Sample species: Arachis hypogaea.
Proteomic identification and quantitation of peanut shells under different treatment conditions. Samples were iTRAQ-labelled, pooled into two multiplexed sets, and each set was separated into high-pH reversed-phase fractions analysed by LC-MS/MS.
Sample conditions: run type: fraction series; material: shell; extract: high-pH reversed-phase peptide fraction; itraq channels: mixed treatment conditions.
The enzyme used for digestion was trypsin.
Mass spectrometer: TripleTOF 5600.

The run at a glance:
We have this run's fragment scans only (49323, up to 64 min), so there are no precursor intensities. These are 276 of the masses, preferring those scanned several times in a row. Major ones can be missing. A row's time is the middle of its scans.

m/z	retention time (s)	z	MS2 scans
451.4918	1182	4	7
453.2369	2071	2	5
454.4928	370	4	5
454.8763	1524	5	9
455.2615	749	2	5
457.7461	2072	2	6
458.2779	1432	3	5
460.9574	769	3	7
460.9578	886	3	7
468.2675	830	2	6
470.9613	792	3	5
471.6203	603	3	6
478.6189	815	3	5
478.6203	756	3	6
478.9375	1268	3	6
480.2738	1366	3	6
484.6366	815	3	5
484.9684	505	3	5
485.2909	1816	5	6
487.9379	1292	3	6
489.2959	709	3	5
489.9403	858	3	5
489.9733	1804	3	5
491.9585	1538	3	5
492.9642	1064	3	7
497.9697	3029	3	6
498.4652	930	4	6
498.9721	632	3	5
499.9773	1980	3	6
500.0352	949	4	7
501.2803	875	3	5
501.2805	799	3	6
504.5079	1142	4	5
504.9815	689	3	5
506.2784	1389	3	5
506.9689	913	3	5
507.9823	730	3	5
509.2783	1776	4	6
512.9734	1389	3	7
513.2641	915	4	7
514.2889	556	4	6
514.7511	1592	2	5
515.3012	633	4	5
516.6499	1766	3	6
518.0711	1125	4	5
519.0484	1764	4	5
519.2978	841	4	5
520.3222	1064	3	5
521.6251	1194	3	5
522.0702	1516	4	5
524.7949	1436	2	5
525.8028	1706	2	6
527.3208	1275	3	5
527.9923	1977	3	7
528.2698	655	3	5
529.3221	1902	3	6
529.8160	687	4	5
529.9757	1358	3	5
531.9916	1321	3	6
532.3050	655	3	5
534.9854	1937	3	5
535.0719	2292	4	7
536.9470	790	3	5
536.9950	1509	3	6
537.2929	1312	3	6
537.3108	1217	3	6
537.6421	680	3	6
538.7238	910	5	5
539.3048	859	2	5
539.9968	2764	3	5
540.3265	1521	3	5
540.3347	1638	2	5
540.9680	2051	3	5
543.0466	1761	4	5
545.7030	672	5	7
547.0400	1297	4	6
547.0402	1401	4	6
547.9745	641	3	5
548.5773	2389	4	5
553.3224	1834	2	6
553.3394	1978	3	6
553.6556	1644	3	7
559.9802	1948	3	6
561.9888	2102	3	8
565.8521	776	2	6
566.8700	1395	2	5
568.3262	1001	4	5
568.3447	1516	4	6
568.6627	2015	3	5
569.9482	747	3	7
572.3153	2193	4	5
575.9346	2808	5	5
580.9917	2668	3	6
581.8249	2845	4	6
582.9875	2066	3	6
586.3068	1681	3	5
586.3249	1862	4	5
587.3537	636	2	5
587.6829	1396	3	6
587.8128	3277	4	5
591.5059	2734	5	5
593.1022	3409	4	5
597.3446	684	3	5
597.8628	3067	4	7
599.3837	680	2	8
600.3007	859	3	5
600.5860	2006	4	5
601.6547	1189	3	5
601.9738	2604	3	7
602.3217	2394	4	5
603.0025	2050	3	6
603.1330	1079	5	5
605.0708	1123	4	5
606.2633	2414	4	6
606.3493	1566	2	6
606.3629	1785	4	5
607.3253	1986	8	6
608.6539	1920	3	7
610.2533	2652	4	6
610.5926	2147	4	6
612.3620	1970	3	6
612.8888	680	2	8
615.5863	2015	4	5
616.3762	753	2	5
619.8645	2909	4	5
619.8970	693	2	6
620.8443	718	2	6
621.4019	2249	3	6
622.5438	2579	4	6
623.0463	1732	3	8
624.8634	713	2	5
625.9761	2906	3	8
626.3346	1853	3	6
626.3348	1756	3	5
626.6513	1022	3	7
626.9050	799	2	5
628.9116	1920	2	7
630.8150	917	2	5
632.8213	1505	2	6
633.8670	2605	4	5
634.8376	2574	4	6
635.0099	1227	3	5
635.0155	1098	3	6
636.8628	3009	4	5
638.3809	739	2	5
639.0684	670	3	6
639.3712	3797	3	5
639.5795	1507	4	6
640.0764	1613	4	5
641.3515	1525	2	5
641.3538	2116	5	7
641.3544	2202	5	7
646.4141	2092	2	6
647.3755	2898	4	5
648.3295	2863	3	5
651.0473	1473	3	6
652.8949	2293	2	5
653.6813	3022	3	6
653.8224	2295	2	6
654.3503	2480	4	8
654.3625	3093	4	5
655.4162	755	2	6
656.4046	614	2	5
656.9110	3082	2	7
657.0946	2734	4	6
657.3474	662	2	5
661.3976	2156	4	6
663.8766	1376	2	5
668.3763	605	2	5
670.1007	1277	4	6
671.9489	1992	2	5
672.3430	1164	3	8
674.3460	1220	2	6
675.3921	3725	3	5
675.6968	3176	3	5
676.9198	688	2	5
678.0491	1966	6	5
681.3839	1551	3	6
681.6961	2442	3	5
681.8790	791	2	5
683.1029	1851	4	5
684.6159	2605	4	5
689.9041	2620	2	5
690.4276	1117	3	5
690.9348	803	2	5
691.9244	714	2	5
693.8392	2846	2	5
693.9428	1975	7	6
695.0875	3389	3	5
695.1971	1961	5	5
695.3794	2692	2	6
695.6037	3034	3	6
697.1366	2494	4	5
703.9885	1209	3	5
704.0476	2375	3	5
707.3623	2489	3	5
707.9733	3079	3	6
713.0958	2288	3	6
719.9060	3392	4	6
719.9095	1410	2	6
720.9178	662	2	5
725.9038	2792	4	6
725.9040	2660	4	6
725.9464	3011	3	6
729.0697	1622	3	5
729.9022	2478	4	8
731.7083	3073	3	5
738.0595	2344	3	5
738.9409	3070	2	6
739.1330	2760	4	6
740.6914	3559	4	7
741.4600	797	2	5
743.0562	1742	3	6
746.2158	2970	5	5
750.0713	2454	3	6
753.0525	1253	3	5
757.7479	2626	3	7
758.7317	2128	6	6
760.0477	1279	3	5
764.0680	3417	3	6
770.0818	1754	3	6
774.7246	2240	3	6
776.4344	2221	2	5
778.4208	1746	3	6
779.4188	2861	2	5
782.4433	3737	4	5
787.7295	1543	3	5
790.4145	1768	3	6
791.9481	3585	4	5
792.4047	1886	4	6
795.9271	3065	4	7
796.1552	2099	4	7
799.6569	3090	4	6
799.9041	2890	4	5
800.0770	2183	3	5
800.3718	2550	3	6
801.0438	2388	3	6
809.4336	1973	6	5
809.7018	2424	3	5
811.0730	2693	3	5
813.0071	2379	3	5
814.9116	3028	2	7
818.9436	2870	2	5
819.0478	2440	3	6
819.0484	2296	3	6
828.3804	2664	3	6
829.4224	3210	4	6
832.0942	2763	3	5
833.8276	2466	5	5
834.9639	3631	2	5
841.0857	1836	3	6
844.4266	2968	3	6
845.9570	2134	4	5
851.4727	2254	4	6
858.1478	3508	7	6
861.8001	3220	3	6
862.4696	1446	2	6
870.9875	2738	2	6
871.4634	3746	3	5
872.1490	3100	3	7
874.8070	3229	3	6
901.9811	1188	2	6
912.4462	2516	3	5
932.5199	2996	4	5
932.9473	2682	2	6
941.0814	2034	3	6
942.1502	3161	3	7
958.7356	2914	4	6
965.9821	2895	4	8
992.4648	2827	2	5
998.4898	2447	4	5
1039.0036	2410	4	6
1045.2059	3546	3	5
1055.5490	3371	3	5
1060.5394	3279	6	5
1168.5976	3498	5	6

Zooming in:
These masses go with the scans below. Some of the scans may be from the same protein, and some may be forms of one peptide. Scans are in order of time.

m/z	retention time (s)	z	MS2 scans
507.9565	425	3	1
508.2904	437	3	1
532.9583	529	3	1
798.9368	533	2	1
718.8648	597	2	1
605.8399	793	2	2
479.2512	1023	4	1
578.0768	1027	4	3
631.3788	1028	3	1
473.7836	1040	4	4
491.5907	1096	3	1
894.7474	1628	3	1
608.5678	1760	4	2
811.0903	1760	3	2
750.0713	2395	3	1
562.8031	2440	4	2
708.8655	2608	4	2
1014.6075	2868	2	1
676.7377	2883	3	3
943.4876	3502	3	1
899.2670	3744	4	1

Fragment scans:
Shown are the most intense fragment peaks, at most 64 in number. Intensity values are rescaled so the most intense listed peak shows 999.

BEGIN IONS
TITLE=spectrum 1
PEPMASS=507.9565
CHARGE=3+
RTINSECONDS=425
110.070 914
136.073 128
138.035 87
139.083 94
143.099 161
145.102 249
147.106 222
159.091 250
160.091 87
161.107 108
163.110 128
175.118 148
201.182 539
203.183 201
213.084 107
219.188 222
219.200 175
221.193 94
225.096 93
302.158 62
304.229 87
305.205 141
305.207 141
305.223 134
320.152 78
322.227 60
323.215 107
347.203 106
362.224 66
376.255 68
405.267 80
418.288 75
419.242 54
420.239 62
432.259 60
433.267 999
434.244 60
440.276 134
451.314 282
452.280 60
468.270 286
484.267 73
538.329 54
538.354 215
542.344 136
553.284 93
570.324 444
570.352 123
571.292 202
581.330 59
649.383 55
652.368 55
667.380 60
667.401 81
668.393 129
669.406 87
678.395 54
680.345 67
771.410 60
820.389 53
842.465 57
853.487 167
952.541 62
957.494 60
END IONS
Ion assignments: y1 +K[+304.2054] at 451.314; y2 +S at 538.354; y3 +E at 667.401; y4 +W at 853.487; y5 +V at 952.541; b1 +[+304.2054]-Q at 433.267; b2 +H at 570.324; b3 +V at 669.406; y3-H2O at 649.383; y5-NH3 2+ at 468.270; b3-NH3 at 652.368; b4-H2O 2+ at 419.242; a2 at 542.344; imm. H at 110.070; imm. W at 159.091
Best hit: [+304.2054]-QHVWESK[+304.2054], 99%
From: Endoplasmin homolog (Ahy_A07g034704, A0A445CCH7)

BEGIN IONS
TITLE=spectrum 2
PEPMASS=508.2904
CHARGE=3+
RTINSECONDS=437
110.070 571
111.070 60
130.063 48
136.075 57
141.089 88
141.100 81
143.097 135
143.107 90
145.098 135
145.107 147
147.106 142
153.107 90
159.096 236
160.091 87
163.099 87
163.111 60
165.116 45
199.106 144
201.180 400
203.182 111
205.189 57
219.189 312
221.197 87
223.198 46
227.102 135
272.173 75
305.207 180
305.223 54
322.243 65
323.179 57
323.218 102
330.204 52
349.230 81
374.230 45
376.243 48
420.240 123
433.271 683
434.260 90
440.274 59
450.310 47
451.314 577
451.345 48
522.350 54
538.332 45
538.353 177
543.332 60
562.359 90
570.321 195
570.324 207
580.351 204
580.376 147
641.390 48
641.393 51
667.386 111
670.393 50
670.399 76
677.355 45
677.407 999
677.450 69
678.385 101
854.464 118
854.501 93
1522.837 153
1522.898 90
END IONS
Ion assignments: y1 +K[+304.2054] at 451.314; y3 +ES at 667.386; b1 +[+304.2054]-Q at 433.271; b2 +H at 570.324; a3 at 641.393; imm. H at 110.070; tag ion at 305.207
Best hit: [+304.2054]-QHVWESK[+304.2054] at M+1, 98%
From: Endoplasmin homolog (Ahy_A07g034704, A0A445CCH7)

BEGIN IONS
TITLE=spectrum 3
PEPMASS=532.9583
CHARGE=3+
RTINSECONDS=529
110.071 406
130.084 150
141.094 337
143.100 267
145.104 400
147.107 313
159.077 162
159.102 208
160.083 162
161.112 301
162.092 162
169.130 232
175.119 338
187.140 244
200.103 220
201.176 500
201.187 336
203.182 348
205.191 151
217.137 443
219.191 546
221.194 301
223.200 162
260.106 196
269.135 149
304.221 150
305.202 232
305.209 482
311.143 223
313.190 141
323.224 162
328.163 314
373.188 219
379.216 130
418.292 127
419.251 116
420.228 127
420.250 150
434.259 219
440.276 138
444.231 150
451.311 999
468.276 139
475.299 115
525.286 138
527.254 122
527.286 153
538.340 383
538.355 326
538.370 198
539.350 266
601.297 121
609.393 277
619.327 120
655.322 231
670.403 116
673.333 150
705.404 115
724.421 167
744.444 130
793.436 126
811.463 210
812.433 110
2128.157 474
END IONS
Ion assignments: y1 +K[+304.2054] at 451.311; y2 +S at 538.355; y3 +A at 609.393; y3 2+ at 305.202; y4 +D at 724.421; y5 +S at 811.463; b3 +IMQ at 373.188; b4 +A at 444.231; b6 +QT at 673.333; y5-H2O at 793.436; b6-H2O at 655.322; a2 at 217.137; p-NH3 3+ at 527.286; int(QAQ) at 328.163
Best hit: IMQAQTLSDASK[+304.2054], 99%
From: Endoplasmin homolog (Ahy_A07g034704, A0A445CCH7)

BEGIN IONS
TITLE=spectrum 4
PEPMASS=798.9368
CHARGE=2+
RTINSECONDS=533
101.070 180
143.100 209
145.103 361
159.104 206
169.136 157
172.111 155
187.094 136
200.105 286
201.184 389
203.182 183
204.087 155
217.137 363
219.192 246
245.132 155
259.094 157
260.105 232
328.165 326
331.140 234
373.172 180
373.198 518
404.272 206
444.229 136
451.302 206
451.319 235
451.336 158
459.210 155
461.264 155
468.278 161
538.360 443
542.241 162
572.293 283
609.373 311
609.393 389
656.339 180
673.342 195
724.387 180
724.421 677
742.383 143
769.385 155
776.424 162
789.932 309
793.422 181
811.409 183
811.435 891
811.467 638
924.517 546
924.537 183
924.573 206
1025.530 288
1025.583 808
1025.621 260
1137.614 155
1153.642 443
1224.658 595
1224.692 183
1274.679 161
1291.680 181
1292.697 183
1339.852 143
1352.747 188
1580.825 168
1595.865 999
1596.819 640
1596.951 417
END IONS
Same neutral mass as scan 3, at another charge and at about the same time. Recurring here: that scan's b4, b6, y1, y2, y3 and y4.
Ion assignments: y1 +K[+304.2054] at 451.319; y2 +S at 538.360; y3 +A at 609.393; y4 +D at 724.421; y5 +S at 811.435; y6 +L at 924.537; y7 +T at 1025.583; y8 +Q at 1153.642; y9 +A at 1224.658; y10 +Q at 1352.747; y11 2+ +M at 742.383; b2 +IM at 245.132; b4 +QA at 444.229; b5 +Q at 572.293; b6 +T at 673.342; y5-H2O at 793.422; b7-NH3 at 769.385; a2 at 217.137; p-H2O 2+ at 789.932; int(QAQ) at 328.165
Best hit: IMQAQTLSDASK[+304.2054], 99%
From: Endoplasmin homolog (Ahy_A07g034704, A0A445CCH7)

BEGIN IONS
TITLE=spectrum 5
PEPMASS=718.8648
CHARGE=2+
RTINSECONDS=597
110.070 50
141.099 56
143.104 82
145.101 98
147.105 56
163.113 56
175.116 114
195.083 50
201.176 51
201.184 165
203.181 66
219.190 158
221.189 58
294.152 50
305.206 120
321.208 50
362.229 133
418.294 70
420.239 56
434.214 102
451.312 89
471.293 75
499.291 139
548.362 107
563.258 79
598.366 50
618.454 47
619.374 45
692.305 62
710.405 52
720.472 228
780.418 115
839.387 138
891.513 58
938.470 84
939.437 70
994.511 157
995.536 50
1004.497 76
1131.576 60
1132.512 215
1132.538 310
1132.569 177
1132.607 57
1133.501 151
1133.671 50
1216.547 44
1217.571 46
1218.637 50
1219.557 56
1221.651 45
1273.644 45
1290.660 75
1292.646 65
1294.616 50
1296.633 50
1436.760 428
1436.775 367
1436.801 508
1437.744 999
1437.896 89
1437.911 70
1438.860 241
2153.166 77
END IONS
Ion assignments: y1 +R at 175.116; y3 +MQ at 434.214; y4 +E at 563.258; y5 +E at 692.305; y6 +F at 839.387; b1 +[+304.2054]-G at 362.229; b2 +H at 499.291; b3 +V at 598.366; a2 at 471.293; imm. H at 110.070
Best hit: [+304.2054]-GHVFEEMQR, 90%
From: Tr-type G domain-containing protein (Ahy_B08g091358, A0A444Y212)

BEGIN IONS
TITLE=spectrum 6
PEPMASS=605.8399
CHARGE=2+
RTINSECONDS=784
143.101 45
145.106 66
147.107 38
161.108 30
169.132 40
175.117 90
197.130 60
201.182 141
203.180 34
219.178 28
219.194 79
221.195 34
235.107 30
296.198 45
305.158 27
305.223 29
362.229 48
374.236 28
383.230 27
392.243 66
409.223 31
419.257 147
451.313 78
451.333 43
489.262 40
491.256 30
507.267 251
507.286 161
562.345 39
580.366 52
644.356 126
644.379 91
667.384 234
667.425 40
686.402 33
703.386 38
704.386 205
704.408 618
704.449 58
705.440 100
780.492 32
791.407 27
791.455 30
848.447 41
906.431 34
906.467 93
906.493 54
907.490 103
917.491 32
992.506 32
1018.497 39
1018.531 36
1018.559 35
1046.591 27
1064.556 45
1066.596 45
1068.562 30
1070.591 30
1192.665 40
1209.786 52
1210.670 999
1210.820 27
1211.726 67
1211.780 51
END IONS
Ion assignments: y1 +R at 175.117; y3 +SF at 409.223; y6 +PVV at 704.408; b1 +[+304.2054]-S at 392.243; b2 +D at 507.267; b4 +PV at 703.386; y2-NH3 at 305.158; y4-NH3 at 491.256; y6-H2O at 686.402; b2-H2O at 489.262; b7-H2O at 1018.559; p at 1210.670
Best hit: [+304.2054]-SDPVVSFR, 98%
From: Tr-type G domain-containing protein (Ahy_B08g091358, A0A444Y212)

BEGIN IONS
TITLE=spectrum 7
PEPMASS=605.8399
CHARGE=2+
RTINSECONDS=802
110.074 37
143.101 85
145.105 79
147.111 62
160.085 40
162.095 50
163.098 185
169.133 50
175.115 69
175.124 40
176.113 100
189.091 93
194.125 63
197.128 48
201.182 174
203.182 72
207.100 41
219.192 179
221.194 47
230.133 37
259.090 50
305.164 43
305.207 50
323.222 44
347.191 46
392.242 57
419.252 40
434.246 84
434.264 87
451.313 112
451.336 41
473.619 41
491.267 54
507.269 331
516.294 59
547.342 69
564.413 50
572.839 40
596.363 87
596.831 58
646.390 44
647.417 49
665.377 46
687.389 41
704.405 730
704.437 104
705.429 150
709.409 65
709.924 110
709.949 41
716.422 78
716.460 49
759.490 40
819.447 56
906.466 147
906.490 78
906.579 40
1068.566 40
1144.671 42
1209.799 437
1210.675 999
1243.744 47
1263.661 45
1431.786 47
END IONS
Same precursor as scan 6 and at about the same time. Shared peaks include scan 6's b1, b2, y1 and y6.
Ion assignments: y1 +R at 175.115; y6 at 704.405; b1 +[+304.2054]-S at 392.242; b2 +D at 507.269; y2-NH3 at 305.164; p-H2O 2+ at 596.831; p at 1210.675
Best hit: [+304.2054]-SDPVVSFR, 65%
From: Tr-type G domain-containing protein (Ahy_B08g091358, A0A444Y212), if the peptide is right

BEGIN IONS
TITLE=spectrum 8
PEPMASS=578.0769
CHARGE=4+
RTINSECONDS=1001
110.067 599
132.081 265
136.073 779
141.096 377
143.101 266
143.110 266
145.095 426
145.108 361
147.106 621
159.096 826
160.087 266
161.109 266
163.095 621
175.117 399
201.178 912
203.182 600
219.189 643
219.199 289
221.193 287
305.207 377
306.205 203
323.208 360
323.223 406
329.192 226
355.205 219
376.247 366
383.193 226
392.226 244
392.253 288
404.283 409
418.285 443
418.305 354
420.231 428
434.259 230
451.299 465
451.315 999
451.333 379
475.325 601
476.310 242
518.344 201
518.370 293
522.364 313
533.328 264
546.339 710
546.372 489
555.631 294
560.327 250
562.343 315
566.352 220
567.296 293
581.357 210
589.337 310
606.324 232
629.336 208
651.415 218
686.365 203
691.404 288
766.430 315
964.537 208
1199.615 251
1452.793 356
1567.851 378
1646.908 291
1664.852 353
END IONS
Ion assignments: none
Best hit: no confident match

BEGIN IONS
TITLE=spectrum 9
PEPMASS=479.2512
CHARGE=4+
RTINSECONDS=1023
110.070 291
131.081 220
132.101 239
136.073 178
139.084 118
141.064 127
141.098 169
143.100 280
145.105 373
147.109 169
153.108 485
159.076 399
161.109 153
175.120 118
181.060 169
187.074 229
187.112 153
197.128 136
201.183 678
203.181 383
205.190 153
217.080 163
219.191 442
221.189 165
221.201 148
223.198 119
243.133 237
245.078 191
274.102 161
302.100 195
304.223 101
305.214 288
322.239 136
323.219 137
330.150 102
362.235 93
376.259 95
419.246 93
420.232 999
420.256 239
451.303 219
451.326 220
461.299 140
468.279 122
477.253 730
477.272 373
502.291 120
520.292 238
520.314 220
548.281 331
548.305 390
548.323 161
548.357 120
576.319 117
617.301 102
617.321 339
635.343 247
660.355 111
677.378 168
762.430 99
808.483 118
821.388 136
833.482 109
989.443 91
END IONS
Ion assignments: y1 +L at 132.101; y4 +K[+304.2054]DE at 808.483; b1 +[+304.2054]-D at 420.232; b2 +G at 477.253; b3 +A at 548.305; b4 +S at 635.343; b6 +AD at 821.388; y2-H2O at 243.133; b4-H2O at 617.321; b8-H2O at 989.443; a3 at 520.292; int(SAD) at 274.102; int(K[+304.2054]DE) at 677.378; int(DVK[+304.2054]D) at 762.430
Best hit: [+304.2054]-DGASADADVK[+304.2054]DEL, 99%
From: Endoplasmin homolog (Ahy_A07g034704, A0A445CCH7)

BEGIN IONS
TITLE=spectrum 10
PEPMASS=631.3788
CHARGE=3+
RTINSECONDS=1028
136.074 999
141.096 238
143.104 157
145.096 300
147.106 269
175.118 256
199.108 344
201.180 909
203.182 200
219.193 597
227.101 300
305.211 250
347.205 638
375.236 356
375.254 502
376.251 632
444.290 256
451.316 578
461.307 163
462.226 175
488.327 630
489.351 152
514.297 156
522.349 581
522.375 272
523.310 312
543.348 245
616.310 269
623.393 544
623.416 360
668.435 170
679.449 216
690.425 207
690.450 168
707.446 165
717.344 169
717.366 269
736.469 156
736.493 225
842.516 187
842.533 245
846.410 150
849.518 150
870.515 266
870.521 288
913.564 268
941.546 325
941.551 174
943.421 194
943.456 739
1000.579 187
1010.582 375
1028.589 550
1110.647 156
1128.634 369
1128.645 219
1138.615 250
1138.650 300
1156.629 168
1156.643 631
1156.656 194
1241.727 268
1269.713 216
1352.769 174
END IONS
Ion assignments: y1 +K[+304.2054] at 451.316; y2 +A at 522.349; y3 +T at 623.393; y4 +L at 736.493; b1 +[+304.2054]-R at 461.307; b3 +VF at 707.446; b4 +Y at 870.515; b5 +A at 941.551; b6 +S at 1028.589; b7 +Q at 1156.643; b8 +L at 1269.713; b2-NH3 at 543.348; b3-NH3 at 690.425; b6-H2O at 1010.582; b7-H2O at 1138.615; b9-H2O at 1352.769; a3 at 679.449; a4 at 842.516; a6 at 1000.579; a7 at 1128.645; a8 at 1241.727; imm. Y at 136.074; tag ion at 305.211
Best hit: [+304.2054]-RVFYASQLTAK[+304.2054], 99%
From: Tr-type G domain-containing protein (Ahy_B08g091358, A0A444Y212)

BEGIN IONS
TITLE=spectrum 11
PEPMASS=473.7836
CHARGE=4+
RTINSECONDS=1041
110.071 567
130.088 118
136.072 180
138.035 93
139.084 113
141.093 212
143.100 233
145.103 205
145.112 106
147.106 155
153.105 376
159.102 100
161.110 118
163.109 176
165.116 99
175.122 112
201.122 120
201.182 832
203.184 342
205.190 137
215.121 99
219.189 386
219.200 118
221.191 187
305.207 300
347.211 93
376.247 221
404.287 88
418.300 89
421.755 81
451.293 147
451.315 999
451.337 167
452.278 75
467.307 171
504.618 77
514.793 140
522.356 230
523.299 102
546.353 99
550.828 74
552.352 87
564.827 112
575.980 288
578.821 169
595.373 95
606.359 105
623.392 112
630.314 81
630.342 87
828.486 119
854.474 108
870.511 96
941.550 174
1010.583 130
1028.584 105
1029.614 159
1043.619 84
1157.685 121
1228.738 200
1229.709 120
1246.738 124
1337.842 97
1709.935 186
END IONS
The same neutral mass as scan 10, in a different charge state and at about the same time. Shared peaks include scan 10's b4, b5, b6, y1, y2 and y3.
Ion assignments: y1 +K[+304.2054] at 451.315; y2 +A at 522.356; y3 +T at 623.392; b4 at 870.511; b5 +A at 941.550; b6 +S at 1028.584; b6 2+ at 514.793; b7 2+ +Q at 578.821; b6-H2O at 1010.583
Best hit: [+304.2054]-RVFYASQLTAK[+304.2054], 99%
From: Tr-type G domain-containing protein (Ahy_B08g091358, A0A444Y212)

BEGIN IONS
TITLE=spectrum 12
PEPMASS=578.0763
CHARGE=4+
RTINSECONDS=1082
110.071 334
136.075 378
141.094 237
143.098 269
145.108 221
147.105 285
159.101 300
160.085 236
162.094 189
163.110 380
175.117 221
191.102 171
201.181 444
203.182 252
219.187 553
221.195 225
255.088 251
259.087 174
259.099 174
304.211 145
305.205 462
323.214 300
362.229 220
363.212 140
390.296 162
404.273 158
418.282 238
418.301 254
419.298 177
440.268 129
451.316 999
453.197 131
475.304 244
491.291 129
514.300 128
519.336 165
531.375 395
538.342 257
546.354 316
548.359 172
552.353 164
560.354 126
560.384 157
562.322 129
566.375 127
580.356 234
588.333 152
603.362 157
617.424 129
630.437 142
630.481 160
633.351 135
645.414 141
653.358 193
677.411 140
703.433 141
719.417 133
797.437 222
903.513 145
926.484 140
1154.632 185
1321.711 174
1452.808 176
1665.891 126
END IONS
Ion assignments: none
Best hit: no reliable match

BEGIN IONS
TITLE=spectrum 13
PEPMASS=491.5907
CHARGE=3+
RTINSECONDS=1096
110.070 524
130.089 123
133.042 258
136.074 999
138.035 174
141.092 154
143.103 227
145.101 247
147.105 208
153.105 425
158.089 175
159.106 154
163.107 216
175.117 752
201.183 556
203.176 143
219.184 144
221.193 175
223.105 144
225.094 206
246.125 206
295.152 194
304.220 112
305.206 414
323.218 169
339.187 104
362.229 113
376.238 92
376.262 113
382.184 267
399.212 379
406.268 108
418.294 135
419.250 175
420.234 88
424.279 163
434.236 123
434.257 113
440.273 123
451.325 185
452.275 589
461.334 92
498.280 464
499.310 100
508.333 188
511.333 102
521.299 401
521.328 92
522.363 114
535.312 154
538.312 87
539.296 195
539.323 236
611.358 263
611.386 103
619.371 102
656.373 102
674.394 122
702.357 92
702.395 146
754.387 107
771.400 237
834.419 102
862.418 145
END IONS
Ion assignments: y1 +R at 175.117; y3 +SH at 399.212; y4 +V at 498.280; y5 +L at 611.358; y6 +C[+57.0215] at 771.400; b1 +[+304.2054]-F at 452.275; b2 +S at 539.323; b4 +YC[+57.0215] at 862.418; y1-NH3 at 158.089; y2-NH3 at 295.152; y3-NH3 at 382.184; b2-H2O at 521.299; a1 at 424.279; a3 at 674.394; a4 at 834.419; imm. H at 110.070; imm. C(cam) at 133.042; imm. Y at 136.074
Best hit: [+304.2054]-FSYC[+57.0215]LVSHR, 99%
From: Peptidase A1 domain-containing protein (Ahy_B06g083475, A0A444YPT7)

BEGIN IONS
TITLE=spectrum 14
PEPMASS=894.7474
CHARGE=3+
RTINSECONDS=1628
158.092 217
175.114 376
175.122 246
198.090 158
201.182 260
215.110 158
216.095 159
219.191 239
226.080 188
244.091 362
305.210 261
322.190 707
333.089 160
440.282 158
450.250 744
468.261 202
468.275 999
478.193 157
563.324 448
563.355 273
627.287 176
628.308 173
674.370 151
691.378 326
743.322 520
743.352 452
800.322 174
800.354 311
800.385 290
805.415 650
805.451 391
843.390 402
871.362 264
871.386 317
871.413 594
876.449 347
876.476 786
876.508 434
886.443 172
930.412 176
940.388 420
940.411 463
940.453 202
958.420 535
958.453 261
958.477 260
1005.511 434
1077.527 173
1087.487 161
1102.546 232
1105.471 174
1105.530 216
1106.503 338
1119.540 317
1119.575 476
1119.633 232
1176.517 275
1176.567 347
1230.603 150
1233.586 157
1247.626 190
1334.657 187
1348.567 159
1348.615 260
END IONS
Ion assignments: y1 +R at 175.122; y2 +F at 322.190; y3 +Q at 450.250; y4 +L at 563.324; y5 +Q at 691.378; y6 +N at 805.415; y7 +A at 876.476; y8 +E at 1005.511; y9 +N at 1119.540; y10 +Q at 1247.626; y11 +S at 1334.657; b1 +[+304.2054]-Y at 468.275; b2 +C[+57.0215] at 628.308; b3 +D at 743.322; b4 +G at 800.354; b5 +A at 871.386; b6 +S at 958.420; b7 +F at 1105.471; b8 +A at 1176.517; b10 +GD at 1348.567; y1-NH3 at 158.092; y5-NH3 at 674.370; y9-NH3 at 1102.546; y10-NH3 at 1230.603; b6-H2O at 940.411; b7-H2O at 1087.487; a1 at 440.282; a5 at 843.390; int(SQ) at 216.095; int(NE-H2O) at 226.080; int(NE) at 244.091; tag ion at 305.210
Best hit: [+304.2054]-YC[+57.0215]DGASFAGDSQNEANQLQFR, 99%
From: Pectin acetylesterase (Ahy_A06g027221, A0A445CMZ4)

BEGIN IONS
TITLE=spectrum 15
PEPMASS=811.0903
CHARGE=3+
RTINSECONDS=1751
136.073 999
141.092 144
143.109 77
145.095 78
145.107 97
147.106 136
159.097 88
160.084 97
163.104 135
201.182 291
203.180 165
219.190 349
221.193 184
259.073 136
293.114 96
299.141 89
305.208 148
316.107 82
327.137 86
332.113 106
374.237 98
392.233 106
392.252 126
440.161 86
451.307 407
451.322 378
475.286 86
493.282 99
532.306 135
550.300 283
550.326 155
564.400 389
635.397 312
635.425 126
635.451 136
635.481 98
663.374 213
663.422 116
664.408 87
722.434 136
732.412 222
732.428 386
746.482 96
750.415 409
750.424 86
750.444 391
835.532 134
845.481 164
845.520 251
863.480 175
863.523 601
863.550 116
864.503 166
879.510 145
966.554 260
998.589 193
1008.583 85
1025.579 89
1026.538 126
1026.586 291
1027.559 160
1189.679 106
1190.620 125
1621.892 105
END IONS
Ion assignments: y1 +K[+304.2054] at 451.322; y2 +L at 564.400; y3 +A at 635.451; y5 +DE at 879.510; y6 +S at 966.554; b1 +[+304.2054]-S at 392.252; b3 +TG at 550.326; b5 +IS at 750.424; b6 +L at 863.523; b7 +Y at 1026.586; y4-H2O at 746.482; y4-NH3 2+ at 374.237; b2-H2O at 475.286; b3-H2O at 532.306; b5-H2O at 732.412; b6-H2O at 845.520; b7-H2O at 1008.583; a6 at 835.532; a7 at 998.589; int(SDE) at 332.113; imm. Y at 136.073
Best hit: [+304.2054]-STGISLYYEM[+15.9949]SDEALK[+304.2054], 99%
From: Tr-type G domain-containing protein (Ahy_B08g091358, A0A444Y212)

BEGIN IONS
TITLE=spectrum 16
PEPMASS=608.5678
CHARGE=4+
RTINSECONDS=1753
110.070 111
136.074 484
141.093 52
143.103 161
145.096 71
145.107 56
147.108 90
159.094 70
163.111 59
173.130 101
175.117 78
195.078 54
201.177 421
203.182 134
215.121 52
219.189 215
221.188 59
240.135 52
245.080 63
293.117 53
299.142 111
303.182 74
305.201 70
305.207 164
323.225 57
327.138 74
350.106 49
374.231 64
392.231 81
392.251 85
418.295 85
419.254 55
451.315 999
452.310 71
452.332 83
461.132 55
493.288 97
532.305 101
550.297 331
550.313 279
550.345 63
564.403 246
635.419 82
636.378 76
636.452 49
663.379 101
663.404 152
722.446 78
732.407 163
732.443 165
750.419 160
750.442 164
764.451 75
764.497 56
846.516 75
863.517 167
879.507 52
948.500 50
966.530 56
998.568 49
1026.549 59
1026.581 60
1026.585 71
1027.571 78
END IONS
Ion assignments: y1 +K[+304.2054] at 451.315; y2 +L at 564.403; b1 +[+304.2054]-S at 392.251; b2 +T at 493.288; b3 +G at 550.313; b4 +I at 663.404; b5 +S at 750.419; b6 +L at 863.517; b7 +Y at 1026.581; b3-H2O at 532.305; b5-H2O at 732.407; imm. Y at 136.074
Best hit: [+304.2054]-STGISLYYEMSDESLK[+304.2054], 55%; else [+304.2054]-STGISLYYEM[+15.9949]SDEALK[+304.2054], 35%
More than one sequence is compatible with the scan.

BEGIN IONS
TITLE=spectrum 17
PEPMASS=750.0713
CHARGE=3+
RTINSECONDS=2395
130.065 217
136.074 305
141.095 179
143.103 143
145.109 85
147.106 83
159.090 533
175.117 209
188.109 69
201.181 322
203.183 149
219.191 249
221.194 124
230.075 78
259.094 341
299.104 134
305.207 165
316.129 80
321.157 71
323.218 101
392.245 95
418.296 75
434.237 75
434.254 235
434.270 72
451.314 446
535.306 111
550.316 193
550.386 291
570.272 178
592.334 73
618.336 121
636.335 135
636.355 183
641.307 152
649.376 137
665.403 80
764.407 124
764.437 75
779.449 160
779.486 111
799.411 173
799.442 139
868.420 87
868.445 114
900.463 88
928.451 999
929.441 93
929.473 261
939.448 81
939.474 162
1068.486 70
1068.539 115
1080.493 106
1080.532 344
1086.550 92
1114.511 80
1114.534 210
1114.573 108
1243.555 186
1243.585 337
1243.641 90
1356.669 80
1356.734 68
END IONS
Ion assignments: y1 +K[+304.2054] at 451.314; y2 +V at 550.386; y3 +D at 665.403; y4 +N at 779.449; b1 +[+304.2054]-E at 434.254; b2 +T at 535.306; b3 +T at 636.355; b4 +Y at 799.411; b5 +E at 928.451; b6 +W at 1114.534; b7 +E at 1243.585; b8 +L at 1356.669; b3-H2O at 618.336; a5 at 900.463; imm. Y at 136.074; imm. W at 159.090
Best hit: [+304.2054]-ETTYEWELLNDVK[+304.2054], 99%
From: Endoplasmin homolog (Ahy_A07g034704, A0A445CCH7)
Likely also present: [+304.2054]-STGVDGSGDVEANLATMYR, 3+, precursor 749.70. Ions: y1 at 175.117; b3 at 550.316; y4 at 570.272; y5 at 641.307; b5 at 764.407; y8 at 939.474

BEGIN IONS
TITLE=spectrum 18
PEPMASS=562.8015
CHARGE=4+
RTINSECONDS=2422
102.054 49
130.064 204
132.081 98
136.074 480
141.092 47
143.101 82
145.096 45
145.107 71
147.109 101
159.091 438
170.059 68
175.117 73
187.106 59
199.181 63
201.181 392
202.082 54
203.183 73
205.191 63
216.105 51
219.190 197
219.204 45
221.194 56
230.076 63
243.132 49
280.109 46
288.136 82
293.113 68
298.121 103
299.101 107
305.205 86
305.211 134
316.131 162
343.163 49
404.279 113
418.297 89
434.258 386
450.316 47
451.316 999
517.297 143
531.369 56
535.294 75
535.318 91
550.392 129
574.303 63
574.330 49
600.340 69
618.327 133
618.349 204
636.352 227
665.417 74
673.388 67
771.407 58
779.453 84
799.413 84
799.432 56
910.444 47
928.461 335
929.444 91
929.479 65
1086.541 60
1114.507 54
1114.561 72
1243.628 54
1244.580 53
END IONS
The same neutral mass as scan 17, in a different charge state and at about the same time. Recurring here: that scan's b2, b3, b4, b5, y1, y2, y3 and y4.
Ion assignments: y1 +K[+304.2054] at 451.316; y2 +V at 550.392; y3 +D at 665.417; y4 +N at 779.453; b1 +[+304.2054]-E at 434.258; b2 +T at 535.294; b3 +T at 636.352; b4 +Y at 799.413; b5 +E at 928.461; b2-H2O at 517.297; b3-H2O at 618.349; b5-H2O at 910.444; int(ND-CO) at 202.082; int(ND) at 230.076; int(EW-CO) at 288.136; int(YE) at 293.113; int(EW-H2O) at 298.121; int(EW) at 316.131; int(LND) at 343.163; imm. E at 102.054; imm. Y at 136.074; imm. W at 159.091; tag ion at 305.211
Best hit: [+304.2054]-ETTYEWELLNDVK[+304.2054], 99%
From: Endoplasmin homolog (Ahy_A07g034704, A0A445CCH7)

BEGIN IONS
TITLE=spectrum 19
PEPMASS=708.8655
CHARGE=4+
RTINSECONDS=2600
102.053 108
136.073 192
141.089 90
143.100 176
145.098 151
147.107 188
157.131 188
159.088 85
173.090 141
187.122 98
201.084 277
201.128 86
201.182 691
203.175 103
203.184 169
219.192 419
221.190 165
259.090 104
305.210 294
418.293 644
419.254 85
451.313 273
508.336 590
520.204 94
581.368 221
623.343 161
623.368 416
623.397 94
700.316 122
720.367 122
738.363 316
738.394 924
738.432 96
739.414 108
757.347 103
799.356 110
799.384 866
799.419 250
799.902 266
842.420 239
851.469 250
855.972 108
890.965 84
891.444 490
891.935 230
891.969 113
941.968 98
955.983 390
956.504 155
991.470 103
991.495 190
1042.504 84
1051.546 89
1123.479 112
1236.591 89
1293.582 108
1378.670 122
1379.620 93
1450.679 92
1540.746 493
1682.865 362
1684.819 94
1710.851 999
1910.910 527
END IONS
Ion assignments: y1 +K[+304.2054] at 451.313; y2 +G at 508.336; y3 +D at 623.368; y4 +D at 738.394; y5 +I at 851.469; y7 +EA at 1051.546; b1 +[+304.2054]-L at 418.293; b2 +Y at 581.368; b10 at 1540.746; b11 2+ +G at 799.384; b12 +L at 1710.851; b13 2+ +A at 891.444; b14 +E at 1910.910; b14 2+ at 955.983; b15 2+ +A at 991.495; imm. Y at 136.073; tag ion at 305.210
Best hit: [+304.2054]-LYMEARPMEDGLAEAIDDGK[+304.2054], 99%
From: Tr-type G domain-containing protein (Ahy_B08g091358, A0A444Y212)

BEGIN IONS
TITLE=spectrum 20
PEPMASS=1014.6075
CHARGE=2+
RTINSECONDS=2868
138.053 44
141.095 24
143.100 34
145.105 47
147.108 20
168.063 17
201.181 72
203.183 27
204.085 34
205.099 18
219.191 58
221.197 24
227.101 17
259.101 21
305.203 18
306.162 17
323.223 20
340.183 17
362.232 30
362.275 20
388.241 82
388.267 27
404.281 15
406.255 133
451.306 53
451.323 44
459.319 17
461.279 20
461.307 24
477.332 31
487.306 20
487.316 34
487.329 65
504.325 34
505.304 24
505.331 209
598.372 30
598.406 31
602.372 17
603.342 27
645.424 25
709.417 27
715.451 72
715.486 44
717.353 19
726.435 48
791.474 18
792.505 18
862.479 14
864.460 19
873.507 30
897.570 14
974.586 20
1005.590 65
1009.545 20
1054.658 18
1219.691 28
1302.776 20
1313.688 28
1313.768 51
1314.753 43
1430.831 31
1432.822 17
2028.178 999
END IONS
Ion assignments: y1 +K[+304.2054] at 451.323; y3 +QF at 726.435; y4 +F at 873.507; y8 at 1313.768; b1 +[+304.2054]-T at 406.255; b2 +V at 505.331; b3 +P at 602.372; b7 at 1054.658; b9 +TF at 1302.776; b10 +Q at 1430.831; y3-NH3 at 709.417; b2-H2O at 487.316; a2 at 477.332; p-H2O 2+ at 1005.590
Best hit: [+304.2054]-TVPLPELTFQFK[+304.2054], 99%
From: Peptidase A1 domain-containing protein (Ahy_B06g083475, A0A444YPT7)

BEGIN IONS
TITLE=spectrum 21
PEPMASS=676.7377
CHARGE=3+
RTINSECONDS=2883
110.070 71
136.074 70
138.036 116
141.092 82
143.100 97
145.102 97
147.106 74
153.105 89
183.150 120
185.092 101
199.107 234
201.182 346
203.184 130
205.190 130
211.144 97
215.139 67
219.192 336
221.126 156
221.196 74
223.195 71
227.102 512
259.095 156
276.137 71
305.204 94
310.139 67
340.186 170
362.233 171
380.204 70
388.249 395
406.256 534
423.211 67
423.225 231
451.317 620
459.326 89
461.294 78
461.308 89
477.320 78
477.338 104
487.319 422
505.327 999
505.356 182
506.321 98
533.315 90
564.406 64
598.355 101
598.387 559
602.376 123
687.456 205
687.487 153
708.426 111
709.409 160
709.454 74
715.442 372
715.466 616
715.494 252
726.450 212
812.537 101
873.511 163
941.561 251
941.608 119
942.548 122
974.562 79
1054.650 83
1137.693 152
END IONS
The same neutral mass as scan 20, at another charge and at about the same time. Recurring here: scan 20's b1, b2, b3, b7, y1, y3 and y4.
Ion assignments: y1 +K[+304.2054] at 451.317; y2 +F at 598.387; y3 +Q at 726.450; y4 +F at 873.511; y5 +T at 974.562; b1 +[+304.2054]-T at 406.256; b2 +V at 505.327; b3 +P at 602.376; b4 +L at 715.466; b6 +PE at 941.561; b7 +L at 1054.650; y3-NH3 at 709.409; b2-H2O at 487.319; b8-H2O at 1137.693; a2 at 477.338; int(PL-CO) at 183.150; int(PE-CO) at 199.107; int(PL) at 211.144; int(LT) at 215.139; int(PE) at 227.102; int(FQ) at 276.137; int(LPE) at 340.186
Best hit: [+304.2054]-TVPLPELTFQFK[+304.2054], 99%
From: Peptidase A1 domain-containing protein (Ahy_B06g083475, A0A444YPT7)

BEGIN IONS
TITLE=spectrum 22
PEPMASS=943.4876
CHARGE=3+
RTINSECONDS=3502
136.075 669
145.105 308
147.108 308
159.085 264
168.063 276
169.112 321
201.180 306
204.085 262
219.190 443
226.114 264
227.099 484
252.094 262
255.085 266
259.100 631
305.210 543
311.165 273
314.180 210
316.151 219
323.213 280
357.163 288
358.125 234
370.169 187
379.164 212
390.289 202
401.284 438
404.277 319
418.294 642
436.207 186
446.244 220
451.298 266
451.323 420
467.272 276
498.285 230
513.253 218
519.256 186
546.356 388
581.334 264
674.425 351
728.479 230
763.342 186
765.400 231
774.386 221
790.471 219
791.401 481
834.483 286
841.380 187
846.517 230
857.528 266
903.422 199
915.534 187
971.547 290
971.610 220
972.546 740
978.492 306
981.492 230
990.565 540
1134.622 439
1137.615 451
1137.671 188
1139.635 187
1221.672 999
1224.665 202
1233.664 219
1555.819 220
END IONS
Ion assignments: y3 +ILR at 401.284; y6 +VID at 728.479; y8 +NE at 971.547; y9 +Y at 1134.622; y10 +S at 1221.672; b1 +[+304.2054]-L at 418.294; b2 +Q at 546.356; b3 +Q at 674.425; b7 at 990.565; b8 +F at 1137.615; b6-H2O at 915.534; b7-H2O at 972.546; imm. Y at 136.075
Best hit: [+304.2054]-LQQTASGFPEMLSYNEVIDILR, 90%
From: Aminoacyl-tRNA synthetase class II (D/K/N) domain-containing protein (Ahy_A09g045952, A0A445BNI7)

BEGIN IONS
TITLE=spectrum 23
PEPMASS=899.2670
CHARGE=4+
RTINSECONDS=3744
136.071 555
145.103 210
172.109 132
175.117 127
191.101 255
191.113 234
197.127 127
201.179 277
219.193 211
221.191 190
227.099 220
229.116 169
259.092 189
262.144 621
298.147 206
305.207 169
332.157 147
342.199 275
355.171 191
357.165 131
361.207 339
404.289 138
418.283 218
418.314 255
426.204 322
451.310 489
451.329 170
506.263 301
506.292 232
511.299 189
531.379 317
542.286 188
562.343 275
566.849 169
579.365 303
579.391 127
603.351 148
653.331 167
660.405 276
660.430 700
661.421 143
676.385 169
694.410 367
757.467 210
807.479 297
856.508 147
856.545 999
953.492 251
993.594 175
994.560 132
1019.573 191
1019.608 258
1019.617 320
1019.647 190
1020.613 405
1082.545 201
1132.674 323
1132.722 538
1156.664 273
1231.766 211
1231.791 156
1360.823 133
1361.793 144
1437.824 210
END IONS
Ion assignments: y1 +K[+304.2054] at 451.310; y3 +N[+0.9840]Q at 694.410; y4 +L at 807.479; y6 +SV at 993.594; y7 +Y at 1156.664; b2 +[+304.2054]-LL at 531.379; b3 +E at 660.430; b4 +P at 757.467; b5 +V at 856.545; b6 +Y at 1019.608; b7 +L at 1132.674; b8 +V at 1231.766; b9 +E at 1360.823; y2-NH3 at 562.343
Best hit: [+304.2054]-LLEPVYLVEIQAPEQALGGIYSVLN[+0.9840]QK[+304.2054], 75%; else [+304.2054]-LLEPVYLVEIQAPEQALGGIYSVLNQ[+0.9840]K[+304.2054], 20%
Same sequence; the site is what is uncertain.
From: Tr-type G domain-containing protein (Ahy_B08g091358, A0A444Y212)

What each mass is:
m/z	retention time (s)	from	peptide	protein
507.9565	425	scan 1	[+304.2054]-QHVWESK[+304.2054]	Endoplasmin homolog (A0A445CCH7)
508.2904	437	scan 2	[+304.2054]-QHVWESK[+304.2054] at M+1	Endoplasmin homolog (A0A445CCH7)
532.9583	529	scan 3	IMQAQTLSDASK[+304.2054]	Endoplasmin homolog (A0A445CCH7)
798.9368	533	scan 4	IMQAQTLSDASK[+304.2054]	Endoplasmin homolog (A0A445CCH7)
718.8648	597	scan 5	[+304.2054]-GHVFEEMQR	Tr-type G domain-containing protein (A0A444Y212)
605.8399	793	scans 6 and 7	[+304.2054]-SDPVVSFR	Tr-type G domain-containing protein (A0A444Y212)
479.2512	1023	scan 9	[+304.2054]-DGASADADVK[+304.2054]DEL	Endoplasmin homolog (A0A445CCH7)
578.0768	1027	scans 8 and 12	no label	-
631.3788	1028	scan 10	[+304.2054]-RVFYASQLTAK[+304.2054]	Tr-type G domain-containing protein (A0A444Y212)
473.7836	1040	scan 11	[+304.2054]-RVFYASQLTAK[+304.2054]	Tr-type G domain-containing protein (A0A444Y212)
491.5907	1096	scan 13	[+304.2054]-FSYC[+57.0215]LVSHR	Peptidase A1 domain-containing protein (A0A444YPT7)
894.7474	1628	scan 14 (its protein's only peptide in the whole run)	[+304.2054]-YC[+57.0215]DGASFAGDSQNEANQLQFR	Pectin acetylesterase (A0A445CMZ4) (rests on one peptide)
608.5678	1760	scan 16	[+304.2054]-STGISLYYEMSDESLK[+304.2054] (uncertain)	-
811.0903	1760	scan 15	[+304.2054]-STGISLYYEM[+15.9949]SDEALK[+304.2054]	Tr-type G domain-containing protein (A0A444Y212)
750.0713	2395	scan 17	[+304.2054]-ETTYEWELLNDVK[+304.2054]	Endoplasmin homolog (A0A445CCH7)
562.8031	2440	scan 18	[+304.2054]-ETTYEWELLNDVK[+304.2054]	Endoplasmin homolog (A0A445CCH7)
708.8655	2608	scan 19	[+304.2054]-LYMEARPMEDGLAEAIDDGK[+304.2054]	Tr-type G domain-containing protein (A0A444Y212)
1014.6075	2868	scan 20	[+304.2054]-TVPLPELTFQFK[+304.2054]	Peptidase A1 domain-containing protein (A0A444YPT7)
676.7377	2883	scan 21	[+304.2054]-TVPLPELTFQFK[+304.2054]	Peptidase A1 domain-containing protein (A0A444YPT7)
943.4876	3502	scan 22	[+304.2054]-LQQTASGFPEMLSYNEVIDILR	Aminoacyl-tRNA synthetase class II (D/K/N) domain-containing protein (A0A445BNI7)
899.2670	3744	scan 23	[+304.2054]-LLEPVYLVEIQAPEQALGGIYSVLN[+0.9840]QK[+304.2054] (site uncertain)	Tr-type G domain-containing protein (A0A444Y212)

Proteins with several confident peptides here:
- Scans 1, 2, 3, 4, 9, 17 and 18: 4 peptides of Endoplasmin homolog (Ahy_A07g034704, A0A445CCH7). These scans cover residues 221-227, 332-344, 685-696 and 793-805 of its 805 residues.
- Scans 5, 6, 10, 11, 15, 19 and 23: 6 peptides of Tr-type G domain-containing protein (Ahy_B08g091358, A0A444Y212). These scans cover residues 201-216, 687-694, 716-735, 841-851, 854-880 and 882-890 of its 972 residues. Scan 7 may belong here too.
- Scans 13, 20 and 21: 2 peptides of Peptidase A1 domain-containing protein (Ahy_B06g083475, A0A444YPT7). These scans cover residues 248-256 and 386-397 of its 472 residues.